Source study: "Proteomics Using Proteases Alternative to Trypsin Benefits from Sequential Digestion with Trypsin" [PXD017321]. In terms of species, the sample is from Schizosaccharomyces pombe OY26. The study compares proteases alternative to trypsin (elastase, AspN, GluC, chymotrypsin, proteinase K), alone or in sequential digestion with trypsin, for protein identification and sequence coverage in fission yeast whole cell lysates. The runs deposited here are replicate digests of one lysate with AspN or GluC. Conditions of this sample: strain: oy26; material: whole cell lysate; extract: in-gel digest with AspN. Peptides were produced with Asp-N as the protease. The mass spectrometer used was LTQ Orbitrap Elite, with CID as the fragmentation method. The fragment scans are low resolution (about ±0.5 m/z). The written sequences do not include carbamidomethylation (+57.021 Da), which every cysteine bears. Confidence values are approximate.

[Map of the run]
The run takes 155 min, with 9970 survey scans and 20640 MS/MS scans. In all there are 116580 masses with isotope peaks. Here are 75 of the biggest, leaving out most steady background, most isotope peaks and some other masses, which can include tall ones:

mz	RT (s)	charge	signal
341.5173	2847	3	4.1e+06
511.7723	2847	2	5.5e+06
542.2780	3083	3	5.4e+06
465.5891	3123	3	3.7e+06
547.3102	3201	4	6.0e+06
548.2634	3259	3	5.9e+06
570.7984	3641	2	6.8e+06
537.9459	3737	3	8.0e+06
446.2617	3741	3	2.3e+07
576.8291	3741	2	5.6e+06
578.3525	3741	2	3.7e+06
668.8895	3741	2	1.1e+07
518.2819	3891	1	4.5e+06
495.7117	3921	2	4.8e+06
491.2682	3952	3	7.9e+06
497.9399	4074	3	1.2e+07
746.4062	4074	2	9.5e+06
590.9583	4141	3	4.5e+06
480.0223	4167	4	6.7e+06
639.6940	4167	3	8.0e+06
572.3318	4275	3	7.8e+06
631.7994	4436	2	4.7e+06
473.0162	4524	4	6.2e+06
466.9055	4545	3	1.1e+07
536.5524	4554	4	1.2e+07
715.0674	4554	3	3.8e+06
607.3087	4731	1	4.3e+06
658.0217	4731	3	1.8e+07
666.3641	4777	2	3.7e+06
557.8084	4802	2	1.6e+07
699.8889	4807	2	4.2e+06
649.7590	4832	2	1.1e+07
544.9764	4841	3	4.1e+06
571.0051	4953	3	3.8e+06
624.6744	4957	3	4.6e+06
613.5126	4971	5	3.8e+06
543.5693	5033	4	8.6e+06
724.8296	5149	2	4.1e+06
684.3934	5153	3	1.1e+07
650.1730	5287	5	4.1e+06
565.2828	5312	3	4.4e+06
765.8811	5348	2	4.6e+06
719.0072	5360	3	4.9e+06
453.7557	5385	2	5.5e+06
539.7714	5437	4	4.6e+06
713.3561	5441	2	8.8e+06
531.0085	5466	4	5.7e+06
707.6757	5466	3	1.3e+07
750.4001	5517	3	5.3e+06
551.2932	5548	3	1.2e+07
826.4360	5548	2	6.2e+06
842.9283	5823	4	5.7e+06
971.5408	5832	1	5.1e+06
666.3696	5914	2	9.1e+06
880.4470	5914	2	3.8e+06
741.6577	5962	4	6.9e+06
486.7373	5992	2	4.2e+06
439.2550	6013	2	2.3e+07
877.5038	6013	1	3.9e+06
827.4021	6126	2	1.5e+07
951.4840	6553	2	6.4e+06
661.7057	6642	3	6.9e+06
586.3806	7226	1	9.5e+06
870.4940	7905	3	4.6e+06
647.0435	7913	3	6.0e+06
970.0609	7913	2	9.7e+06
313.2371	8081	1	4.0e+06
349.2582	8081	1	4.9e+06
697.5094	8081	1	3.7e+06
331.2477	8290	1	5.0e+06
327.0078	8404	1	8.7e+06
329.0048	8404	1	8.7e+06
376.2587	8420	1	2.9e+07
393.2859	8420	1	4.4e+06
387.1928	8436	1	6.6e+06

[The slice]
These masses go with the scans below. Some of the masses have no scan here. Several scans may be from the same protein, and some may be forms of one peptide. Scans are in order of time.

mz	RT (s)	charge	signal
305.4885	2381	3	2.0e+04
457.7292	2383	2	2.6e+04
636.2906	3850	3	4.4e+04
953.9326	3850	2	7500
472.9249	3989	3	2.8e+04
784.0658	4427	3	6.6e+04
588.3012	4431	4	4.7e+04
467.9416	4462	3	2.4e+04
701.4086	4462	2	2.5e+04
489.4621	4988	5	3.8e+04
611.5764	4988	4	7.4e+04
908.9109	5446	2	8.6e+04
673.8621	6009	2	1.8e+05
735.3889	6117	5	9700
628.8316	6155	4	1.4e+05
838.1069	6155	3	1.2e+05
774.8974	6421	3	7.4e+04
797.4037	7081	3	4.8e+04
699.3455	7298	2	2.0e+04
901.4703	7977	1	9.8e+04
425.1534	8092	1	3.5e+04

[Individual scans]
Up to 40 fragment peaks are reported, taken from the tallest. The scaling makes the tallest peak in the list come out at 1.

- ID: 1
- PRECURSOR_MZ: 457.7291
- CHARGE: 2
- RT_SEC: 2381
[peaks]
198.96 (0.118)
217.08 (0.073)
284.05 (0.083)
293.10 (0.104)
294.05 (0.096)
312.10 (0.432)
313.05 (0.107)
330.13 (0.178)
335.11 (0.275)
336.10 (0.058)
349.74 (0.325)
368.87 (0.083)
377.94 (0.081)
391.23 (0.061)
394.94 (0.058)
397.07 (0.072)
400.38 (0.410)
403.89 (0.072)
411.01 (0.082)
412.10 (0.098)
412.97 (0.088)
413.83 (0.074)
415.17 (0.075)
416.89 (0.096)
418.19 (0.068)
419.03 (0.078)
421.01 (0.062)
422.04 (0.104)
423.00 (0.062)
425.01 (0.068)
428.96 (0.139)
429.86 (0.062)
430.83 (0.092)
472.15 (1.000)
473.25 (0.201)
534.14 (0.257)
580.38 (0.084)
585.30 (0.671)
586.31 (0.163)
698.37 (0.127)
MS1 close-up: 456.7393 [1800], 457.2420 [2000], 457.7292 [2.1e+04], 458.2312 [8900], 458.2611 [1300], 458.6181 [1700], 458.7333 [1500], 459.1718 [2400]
Putative peptide: DTLIHRC
Chance of being right: 0.99
Protein: Isopentenyl-diphosphate delta-isomerase (idi1, Q10132)
Assigned peaks: 198.96 -> b2-H2O | 217.08 -> b2 | 293.10 -> y4(2+) | 312.10 -> b3-H2O | 330.13 -> b3 | 335.11 -> y2 | 349.74 -> y5(2+) | 368.87 -> b6(2+) | 391.23 -> y6-H2O(2+) | 400.38 -> y6(2+) | 415.17 -> a4 | 472.15 -> y3 | 473.25 -> y3+i | 580.38 -> b5 | 585.30 -> y4 | 586.31 -> y4+i | 698.37 -> y5

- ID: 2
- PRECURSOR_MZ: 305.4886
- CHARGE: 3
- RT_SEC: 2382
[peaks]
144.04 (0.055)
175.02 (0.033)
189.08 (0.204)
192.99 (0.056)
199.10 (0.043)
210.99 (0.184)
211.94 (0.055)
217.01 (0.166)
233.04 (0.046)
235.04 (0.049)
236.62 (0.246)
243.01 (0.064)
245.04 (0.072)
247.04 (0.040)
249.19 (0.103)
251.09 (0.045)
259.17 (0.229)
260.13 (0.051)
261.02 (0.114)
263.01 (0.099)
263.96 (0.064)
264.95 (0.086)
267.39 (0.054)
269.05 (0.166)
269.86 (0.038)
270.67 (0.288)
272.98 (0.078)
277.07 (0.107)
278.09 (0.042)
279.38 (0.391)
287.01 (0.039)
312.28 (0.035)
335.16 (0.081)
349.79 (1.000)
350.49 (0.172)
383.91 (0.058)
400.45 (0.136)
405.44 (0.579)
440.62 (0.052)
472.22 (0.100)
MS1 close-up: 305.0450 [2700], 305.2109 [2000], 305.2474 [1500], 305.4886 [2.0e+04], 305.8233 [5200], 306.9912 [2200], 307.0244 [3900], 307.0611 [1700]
Same neutral mass as scan 1, at another charge and at about the same time. Recurring here: that scan's b2, y2, y3, y5(2+) and y6(2+).
Putative peptide: DTLIHRC
Chance of being right: 0.99
Protein: Isopentenyl-diphosphate delta-isomerase (idi1, Q10132)
Assigned peaks: 189.08 -> a2 | 199.10 -> b2-H2O | 217.01 -> b2 | 236.62 -> y3(2+) | 335.16 -> y2 | 349.79 -> y5(2+) | 400.45 -> y6(2+) | 472.22 -> y3

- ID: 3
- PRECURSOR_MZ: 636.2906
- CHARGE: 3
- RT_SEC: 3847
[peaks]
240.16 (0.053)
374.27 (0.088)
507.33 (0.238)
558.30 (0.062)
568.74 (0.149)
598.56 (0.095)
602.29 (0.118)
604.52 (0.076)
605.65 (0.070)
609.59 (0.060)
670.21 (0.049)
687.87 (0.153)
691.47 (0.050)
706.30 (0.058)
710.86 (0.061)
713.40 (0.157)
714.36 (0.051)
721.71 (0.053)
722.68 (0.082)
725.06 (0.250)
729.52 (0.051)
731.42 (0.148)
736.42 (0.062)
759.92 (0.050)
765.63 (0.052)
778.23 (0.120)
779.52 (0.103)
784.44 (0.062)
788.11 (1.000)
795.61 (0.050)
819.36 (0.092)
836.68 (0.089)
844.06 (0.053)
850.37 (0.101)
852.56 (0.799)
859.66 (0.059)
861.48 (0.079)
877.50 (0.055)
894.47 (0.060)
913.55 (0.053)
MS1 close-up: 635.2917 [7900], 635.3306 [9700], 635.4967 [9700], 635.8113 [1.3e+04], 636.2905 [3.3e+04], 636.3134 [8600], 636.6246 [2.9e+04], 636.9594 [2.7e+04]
Putative peptide: DRTAEYNYPDHVIEQG
Chance of being right: 0.90
Protein: Translation initiation factor rli1 (rli1, O60102)
Assigned peaks: 507.33 -> b8(2+) | 568.74 -> b14(3+) | 731.42 -> b12(2+) | 736.42 -> b6 | 788.11 -> b13(2+) | 850.37 -> b7 | 852.56 -> b14(2+) | 894.47 -> y8

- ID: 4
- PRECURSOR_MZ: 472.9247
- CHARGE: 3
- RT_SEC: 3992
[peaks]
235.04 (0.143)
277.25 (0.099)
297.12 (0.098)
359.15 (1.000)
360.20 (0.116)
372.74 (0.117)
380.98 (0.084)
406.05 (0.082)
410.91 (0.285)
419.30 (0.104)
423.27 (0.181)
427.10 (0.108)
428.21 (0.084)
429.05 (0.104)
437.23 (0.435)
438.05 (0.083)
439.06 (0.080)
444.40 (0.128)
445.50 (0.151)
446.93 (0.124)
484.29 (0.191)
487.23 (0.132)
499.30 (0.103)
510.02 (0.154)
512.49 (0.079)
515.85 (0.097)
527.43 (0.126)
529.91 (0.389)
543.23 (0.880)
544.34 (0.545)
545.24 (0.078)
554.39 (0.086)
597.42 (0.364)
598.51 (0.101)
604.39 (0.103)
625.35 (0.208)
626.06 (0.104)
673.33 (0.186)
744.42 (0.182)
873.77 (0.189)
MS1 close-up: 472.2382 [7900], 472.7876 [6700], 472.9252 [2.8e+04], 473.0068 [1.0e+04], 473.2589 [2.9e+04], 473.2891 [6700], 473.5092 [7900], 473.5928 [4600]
Putative peptide: DRVILFEGQPSR
Chance of being right: 0.99
Protein: Translation initiation factor rli1 (rli1, O60102)
Assigned peaks: 359.15 -> y3 | 360.20 -> y3+i | 372.74 -> b6(2+) | 410.91 -> y7(2+) | 437.23 -> b7(2+) | 484.29 -> b4 | 487.23 -> y4 | 529.91 -> b9(2+) | 597.42 -> b5 | 598.51 -> b5+i | 673.33 -> y6 | 744.42 -> b6

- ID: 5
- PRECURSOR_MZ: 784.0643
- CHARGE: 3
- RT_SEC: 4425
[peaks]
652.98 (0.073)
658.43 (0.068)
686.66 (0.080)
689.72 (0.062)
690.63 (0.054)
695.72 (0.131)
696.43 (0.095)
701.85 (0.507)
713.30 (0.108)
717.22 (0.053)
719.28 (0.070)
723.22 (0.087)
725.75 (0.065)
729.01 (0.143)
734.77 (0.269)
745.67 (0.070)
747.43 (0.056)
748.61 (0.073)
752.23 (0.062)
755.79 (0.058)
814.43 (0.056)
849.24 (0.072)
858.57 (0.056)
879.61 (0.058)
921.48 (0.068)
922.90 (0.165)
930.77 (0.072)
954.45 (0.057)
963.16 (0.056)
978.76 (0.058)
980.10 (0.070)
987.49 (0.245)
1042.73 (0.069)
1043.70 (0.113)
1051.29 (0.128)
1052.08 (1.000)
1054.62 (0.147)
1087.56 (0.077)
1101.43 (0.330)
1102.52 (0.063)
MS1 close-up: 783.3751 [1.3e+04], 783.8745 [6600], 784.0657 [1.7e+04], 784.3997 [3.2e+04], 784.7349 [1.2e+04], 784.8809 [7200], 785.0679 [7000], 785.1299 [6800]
Putative peptide: DKTVSGLIKARANNNNFEEVM
Chance of being right: 0.90
Protein: Translation initiation factor rli1 (rli1, O60102)
Assigned peaks: 701.85 -> b19(3+) | 734.77 -> b14(2+) or b20(3+) | 814.43 -> b8 | 922.90 -> b17(2+) | 987.49 -> b18(2+) | 1101.43 -> b20(2+)

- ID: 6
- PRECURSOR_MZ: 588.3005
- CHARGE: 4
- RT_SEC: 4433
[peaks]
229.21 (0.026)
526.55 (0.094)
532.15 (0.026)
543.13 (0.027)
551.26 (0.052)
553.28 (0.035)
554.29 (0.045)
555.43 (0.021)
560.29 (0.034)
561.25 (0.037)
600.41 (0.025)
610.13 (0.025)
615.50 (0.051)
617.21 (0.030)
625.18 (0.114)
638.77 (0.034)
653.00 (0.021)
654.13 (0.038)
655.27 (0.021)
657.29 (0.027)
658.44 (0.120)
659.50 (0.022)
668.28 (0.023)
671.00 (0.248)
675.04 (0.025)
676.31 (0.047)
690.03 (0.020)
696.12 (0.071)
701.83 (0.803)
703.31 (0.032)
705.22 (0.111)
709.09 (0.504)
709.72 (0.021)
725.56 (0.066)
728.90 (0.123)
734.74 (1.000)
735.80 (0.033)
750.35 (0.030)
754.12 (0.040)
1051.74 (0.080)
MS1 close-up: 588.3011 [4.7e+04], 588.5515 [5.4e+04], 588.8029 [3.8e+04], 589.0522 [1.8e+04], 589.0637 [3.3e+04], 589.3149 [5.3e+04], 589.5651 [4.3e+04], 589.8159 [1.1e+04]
Putative peptide: DKTVSGLIKARANNNNFEEVM
Chance of being right: 0.90
Protein: Translation initiation factor rli1 (rli1, O60102)
Assigned peaks: 654.13 -> y5 | 655.27 -> y5+i | 658.44 -> b18(3+) | 701.83 -> b19(3+) | 705.22 -> y12(2+) | 734.74 -> b14(2+) or b20(3+) | 750.35 -> y6-H2O | 1051.74 -> b19(2+)

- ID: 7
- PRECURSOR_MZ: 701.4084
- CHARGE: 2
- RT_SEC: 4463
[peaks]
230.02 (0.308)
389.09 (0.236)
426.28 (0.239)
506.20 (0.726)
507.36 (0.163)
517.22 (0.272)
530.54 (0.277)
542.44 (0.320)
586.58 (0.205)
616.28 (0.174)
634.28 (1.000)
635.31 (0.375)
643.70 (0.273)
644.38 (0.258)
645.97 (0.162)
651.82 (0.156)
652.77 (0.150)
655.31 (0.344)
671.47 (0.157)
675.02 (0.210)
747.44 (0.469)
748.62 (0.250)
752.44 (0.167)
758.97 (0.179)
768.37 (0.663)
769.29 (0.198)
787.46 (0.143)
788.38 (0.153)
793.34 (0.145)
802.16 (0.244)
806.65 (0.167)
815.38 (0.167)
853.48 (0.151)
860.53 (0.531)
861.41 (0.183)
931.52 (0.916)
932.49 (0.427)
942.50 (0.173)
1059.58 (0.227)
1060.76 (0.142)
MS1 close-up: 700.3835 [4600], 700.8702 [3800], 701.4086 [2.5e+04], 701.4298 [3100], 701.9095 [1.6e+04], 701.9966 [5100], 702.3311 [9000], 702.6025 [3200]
Putative peptide: DNIKALIKPQYV
Chance of being right: 0.99
Protein: Translation initiation factor rli1 (rli1, O60102)
Assigned peaks: 230.02 -> b2 | 506.20 -> y4 | 507.36 -> y4+i | 530.54 -> y9(2+) | 616.28 -> y5-H2O | 634.28 -> y5 | 635.31 -> y5+i | 644.38 -> y11(2+) | 655.31 -> b6 | 747.44 -> y6 | 748.62 -> y6+i | 768.37 -> b7 | 769.29 -> b7+i | 860.53 -> y7 | 861.41 -> y7+i | 931.52 -> y8 | 932.49 -> y8+i | 1059.58 -> y9 | 1060.76 -> y9+i

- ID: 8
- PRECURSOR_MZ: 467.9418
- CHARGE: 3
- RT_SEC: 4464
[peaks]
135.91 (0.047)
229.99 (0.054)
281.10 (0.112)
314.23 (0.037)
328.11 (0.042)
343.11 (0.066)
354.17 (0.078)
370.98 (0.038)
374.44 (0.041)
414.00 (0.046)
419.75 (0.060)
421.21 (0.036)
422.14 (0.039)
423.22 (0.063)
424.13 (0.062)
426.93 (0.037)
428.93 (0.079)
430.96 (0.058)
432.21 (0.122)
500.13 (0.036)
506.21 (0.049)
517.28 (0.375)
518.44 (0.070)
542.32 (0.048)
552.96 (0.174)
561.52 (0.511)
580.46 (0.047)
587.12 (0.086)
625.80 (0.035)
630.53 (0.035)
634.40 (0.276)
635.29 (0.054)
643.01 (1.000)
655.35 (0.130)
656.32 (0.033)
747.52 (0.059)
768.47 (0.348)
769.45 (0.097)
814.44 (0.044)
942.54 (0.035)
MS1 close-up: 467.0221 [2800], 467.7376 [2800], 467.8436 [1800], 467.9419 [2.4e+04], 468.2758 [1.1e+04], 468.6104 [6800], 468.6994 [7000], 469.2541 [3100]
Same neutral mass as scan 7, at another charge and at about the same time. The peaks in common include that scan's b2, b6, b7, y4, y5 and y6.
Putative peptide: DNIKALIKPQYV
Chance of being right: 0.99
Protein: Translation initiation factor rli1 (rli1, O60102)
Assigned peaks: 135.91 -> imm. Y | 229.99 -> b2 | 281.10 -> y2 | 328.11 -> b6(2+) | 343.11 -> b3 | 430.96 -> y7(2+) | 506.21 -> y4 | 542.32 -> b5 | 561.52 -> b10(2+) | 587.12 -> y10(2+) | 634.40 -> y5 | 635.29 -> y5+i | 643.01 -> b11(2+) | 655.35 -> b6 | 656.32 -> b6+i | 747.52 -> y6 | 768.47 -> b7 | 769.45 -> b7+i

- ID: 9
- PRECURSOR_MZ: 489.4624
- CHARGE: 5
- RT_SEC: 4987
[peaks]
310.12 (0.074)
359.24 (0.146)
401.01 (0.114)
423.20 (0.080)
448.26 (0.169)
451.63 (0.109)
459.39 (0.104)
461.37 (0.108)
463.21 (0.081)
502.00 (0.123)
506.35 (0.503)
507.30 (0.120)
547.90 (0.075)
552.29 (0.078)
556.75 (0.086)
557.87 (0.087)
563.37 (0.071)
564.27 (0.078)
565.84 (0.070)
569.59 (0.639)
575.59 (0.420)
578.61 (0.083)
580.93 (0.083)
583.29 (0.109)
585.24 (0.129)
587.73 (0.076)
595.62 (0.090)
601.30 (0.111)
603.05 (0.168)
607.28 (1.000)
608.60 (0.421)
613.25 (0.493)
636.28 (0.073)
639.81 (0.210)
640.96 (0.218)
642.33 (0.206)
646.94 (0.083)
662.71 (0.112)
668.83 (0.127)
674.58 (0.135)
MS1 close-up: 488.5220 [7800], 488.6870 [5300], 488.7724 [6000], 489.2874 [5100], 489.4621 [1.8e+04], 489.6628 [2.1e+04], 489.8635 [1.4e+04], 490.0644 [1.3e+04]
Putative peptide: DGHIPTENLRFRSEALTFRLA
Chance of being right: 0.90
Protein: Translation initiation factor rli1 (rli1, O60102)
Assigned peaks: 310.12 -> b3 | 359.24 -> y3 | 423.20 -> b4 | 506.35 -> y4 | 507.30 -> y4+i | 575.59 -> b15(3+) | 607.28 -> y5 | 608.60 -> y15(3+) | 613.25 -> b16(3+) | 640.96 -> b11(2+)

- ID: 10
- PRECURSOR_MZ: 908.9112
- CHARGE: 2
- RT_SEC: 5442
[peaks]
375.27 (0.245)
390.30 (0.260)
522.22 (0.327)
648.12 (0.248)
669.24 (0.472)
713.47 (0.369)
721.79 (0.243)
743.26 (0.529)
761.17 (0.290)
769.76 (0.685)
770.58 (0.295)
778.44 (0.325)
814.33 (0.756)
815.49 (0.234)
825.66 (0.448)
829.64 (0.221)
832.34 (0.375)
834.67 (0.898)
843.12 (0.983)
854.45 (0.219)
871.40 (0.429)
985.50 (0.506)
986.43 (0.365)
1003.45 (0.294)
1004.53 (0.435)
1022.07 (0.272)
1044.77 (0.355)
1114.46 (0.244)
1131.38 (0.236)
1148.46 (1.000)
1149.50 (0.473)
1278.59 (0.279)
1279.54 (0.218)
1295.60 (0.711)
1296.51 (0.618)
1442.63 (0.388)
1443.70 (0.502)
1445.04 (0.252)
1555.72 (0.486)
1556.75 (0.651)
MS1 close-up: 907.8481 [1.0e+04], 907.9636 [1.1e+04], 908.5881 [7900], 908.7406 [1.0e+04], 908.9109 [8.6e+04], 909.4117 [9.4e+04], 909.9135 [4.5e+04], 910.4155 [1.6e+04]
Putative peptide: DQEQKNAGNYFFLEN
Chance of being right: 0.99
Protein: Translation initiation factor rli1 (rli1, O60102)
Assigned peaks: 375.27 -> y3 | 522.22 -> y4 | 669.24 -> y5 | 721.79 -> b12(2+) | 743.26 -> b6 | 778.44 -> b13(2+) or y13-H2O(2+) | 814.33 -> b7 | 815.49 -> b7+i | 832.34 -> y6 | 854.45 -> b8-NH3 | 871.40 -> b8 | 985.50 -> b9 | 986.43 -> b9+i | 1003.45 -> y8 | 1131.38 -> b10-NH3 | 1148.46 -> b10 | 1149.50 -> b10+i | 1278.59 -> b11-NH3 | 1279.54 -> b11-NH3+i | 1295.60 -> b11 | 1296.51 -> b11+i | 1442.63 -> b12 | 1555.72 -> b13

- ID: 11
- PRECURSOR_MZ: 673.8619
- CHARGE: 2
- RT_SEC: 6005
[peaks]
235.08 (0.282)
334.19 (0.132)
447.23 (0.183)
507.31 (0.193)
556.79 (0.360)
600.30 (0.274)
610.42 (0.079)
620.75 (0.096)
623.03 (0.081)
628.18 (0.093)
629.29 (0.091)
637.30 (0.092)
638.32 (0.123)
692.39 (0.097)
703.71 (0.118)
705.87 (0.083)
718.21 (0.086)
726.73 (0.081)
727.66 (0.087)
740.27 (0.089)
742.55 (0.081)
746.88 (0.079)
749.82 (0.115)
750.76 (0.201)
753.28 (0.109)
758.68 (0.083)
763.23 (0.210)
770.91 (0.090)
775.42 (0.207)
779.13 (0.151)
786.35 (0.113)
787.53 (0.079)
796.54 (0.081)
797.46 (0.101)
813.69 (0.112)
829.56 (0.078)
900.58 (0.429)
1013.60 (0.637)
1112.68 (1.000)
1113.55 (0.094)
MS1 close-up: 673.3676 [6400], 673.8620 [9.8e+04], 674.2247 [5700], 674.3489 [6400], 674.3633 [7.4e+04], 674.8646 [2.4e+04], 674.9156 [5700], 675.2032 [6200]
Putative peptide: [Acetyl]-SESLTRIAIVSE
Chance of being right: 0.99
Protein: Translation initiation factor rli1 (rli1, O60102)
Assigned peaks: 235.08 -> y2 | 334.19 -> y3 | 447.23 -> y4 | 507.31 -> b9(2+) | 556.79 -> b10(2+) | 829.56 -> b7 | 900.58 -> b8 | 1013.60 -> b9 | 1112.68 -> b10 | 1113.55 -> b10+i

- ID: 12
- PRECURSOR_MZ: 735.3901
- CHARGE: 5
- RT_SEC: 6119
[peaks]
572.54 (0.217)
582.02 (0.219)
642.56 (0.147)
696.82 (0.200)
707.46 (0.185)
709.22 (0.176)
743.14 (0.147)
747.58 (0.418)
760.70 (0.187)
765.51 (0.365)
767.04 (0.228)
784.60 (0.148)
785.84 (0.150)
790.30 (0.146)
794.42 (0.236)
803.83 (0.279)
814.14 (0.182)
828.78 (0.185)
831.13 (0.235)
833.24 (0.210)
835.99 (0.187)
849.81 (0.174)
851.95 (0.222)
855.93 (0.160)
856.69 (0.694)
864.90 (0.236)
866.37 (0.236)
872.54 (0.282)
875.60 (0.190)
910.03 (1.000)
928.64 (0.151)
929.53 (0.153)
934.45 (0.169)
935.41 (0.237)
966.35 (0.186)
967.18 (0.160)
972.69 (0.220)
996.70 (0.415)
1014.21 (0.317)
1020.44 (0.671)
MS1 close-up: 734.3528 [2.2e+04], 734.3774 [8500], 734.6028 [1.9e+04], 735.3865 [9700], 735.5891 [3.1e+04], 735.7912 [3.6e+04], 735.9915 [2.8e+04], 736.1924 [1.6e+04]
Putative peptide: DHTDLQNLLNREVGHLSGGELQRFAIAAVATQKA
Chance of being right: 0.90
Protein: Translation initiation factor rli1 (rli1, O60102)
Assigned peaks: 872.54 -> y9

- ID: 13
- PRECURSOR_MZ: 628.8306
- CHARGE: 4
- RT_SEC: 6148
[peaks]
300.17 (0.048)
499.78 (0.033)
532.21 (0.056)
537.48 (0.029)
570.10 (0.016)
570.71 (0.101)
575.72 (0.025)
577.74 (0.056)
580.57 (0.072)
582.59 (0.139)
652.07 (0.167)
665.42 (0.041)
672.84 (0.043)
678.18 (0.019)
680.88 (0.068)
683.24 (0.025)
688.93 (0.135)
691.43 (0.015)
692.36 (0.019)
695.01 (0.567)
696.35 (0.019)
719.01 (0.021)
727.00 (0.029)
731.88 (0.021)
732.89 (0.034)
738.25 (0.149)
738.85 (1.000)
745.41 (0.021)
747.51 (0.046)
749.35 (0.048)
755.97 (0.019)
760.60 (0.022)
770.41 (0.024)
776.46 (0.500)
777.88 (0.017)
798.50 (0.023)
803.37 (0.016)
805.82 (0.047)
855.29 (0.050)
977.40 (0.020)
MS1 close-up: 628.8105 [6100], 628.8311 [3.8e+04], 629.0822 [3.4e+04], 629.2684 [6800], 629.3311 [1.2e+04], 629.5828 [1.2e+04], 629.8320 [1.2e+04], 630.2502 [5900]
Putative peptide: DALMEMIVLHLPSPKTAQQYRA
Chance of being right: 0.90
Protein: Elongation factor 2 (eft201, O14460)
Assigned peaks: 300.17 -> b3 | 570.71 -> y15(3+) | 652.07 -> y17(3+) | 665.42 -> y5 | 688.93 -> y18-H2O(3+) | 691.43 -> b6 | 695.01 -> y18(3+) | 738.85 -> y19(3+) | 776.46 -> y20(3+) | 805.82 -> y14(2+) | 855.29 -> y15(2+) | 977.40 -> y17(2+)

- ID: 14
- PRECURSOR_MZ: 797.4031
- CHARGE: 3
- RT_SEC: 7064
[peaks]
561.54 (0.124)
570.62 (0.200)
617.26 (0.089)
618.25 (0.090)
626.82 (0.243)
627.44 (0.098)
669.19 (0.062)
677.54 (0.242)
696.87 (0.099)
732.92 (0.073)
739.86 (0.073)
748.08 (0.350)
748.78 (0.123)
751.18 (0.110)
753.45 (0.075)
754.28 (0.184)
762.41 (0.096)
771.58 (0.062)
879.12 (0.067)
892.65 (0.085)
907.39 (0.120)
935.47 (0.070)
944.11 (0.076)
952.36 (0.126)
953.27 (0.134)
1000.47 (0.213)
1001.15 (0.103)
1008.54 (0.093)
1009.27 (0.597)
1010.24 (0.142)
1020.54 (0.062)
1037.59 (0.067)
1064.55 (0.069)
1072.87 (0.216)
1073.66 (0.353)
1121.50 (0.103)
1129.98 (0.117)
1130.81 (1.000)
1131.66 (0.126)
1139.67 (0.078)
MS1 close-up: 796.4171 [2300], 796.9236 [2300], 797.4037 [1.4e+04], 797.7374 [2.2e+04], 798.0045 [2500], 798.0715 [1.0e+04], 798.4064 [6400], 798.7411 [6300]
Putative peptide: DARCNPPQSLLTGMNTFLKNL
Chance of being right: 0.99
Protein: Translation initiation factor rli1 (rli1, O60102)
Assigned peaks: 570.62 -> b10(2+) | 617.26 -> b5 | 626.82 -> b11(2+) or y11(2+) | 677.54 -> b12(2+) | 696.87 -> b13-H2O(2+) | 762.41 -> b14-H2O(2+) | 771.58 -> b14(2+) | 935.47 -> y17-H2O(2+) | 952.36 -> b17(2+) | 1009.27 -> b18(2+) | 1020.54 -> y9-NH3 | 1037.59 -> y9 | 1129.98 -> b20(2+) | 1139.67 -> b10

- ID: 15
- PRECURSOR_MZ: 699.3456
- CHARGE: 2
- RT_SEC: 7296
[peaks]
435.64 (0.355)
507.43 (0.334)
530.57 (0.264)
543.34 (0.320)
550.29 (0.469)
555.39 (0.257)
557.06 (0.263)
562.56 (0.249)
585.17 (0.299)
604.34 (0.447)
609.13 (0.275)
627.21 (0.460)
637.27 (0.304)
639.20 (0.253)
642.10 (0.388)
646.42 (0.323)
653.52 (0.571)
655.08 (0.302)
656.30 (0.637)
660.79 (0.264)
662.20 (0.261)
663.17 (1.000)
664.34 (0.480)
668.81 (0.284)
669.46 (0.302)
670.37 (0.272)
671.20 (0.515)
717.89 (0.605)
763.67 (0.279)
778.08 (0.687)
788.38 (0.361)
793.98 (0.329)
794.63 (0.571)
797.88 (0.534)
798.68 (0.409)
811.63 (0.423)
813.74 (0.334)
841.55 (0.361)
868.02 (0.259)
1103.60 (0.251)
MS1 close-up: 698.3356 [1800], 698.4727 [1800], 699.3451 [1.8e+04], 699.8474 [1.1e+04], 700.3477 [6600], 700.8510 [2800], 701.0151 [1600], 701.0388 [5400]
Putative peptide: unidentified

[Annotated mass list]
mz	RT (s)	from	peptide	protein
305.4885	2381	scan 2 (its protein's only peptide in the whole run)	DTLIHRC	idi1 (rests on one peptide)
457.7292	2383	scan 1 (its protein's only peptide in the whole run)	DTLIHRC	idi1 (rests on one peptide)
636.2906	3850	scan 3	DRTAEYNYPDHVIEQG	rli1
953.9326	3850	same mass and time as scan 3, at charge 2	DRTAEYNYPDHVIEQG	rli1
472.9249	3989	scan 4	DRVILFEGQPSR	rli1
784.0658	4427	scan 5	DKTVSGLIKARANNNNFEEVM	rli1
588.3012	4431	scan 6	DKTVSGLIKARANNNNFEEVM	rli1
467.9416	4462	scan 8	DNIKALIKPQYV	rli1
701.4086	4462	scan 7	DNIKALIKPQYV	rli1
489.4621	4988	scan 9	DGHIPTENLRFRSEALTFRLA	rli1
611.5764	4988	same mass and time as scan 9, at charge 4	DGHIPTENLRFRSEALTFRLA	rli1
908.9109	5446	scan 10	DQEQKNAGNYFFLEN	rli1
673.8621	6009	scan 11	[Acetyl]-SESLTRIAIVSE	rli1
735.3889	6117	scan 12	DHTDLQNLLNREVGHLSGGELQRFAIAAVATQKA	rli1
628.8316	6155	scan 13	DALMEMIVLHLPSPKTAQQYRA	eft201
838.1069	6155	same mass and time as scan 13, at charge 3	DALMEMIVLHLPSPKTAQQYRA	eft201
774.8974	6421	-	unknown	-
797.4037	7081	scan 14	DARCNPPQSLLTGMNTFLKNL	rli1
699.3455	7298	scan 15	unknown	-
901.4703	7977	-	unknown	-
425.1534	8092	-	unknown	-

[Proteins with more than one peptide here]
- Scans 3, 4, 5, 6, 7, 8, 9, 10, 11, 12 and 14: 9 peptides of Translation initiation factor rli1 (rli1, O60102). These scans cover residues 2-13, 162-173, 184-238, 317-337, 346-361, 524-556 and 579-593 of its 593 residues.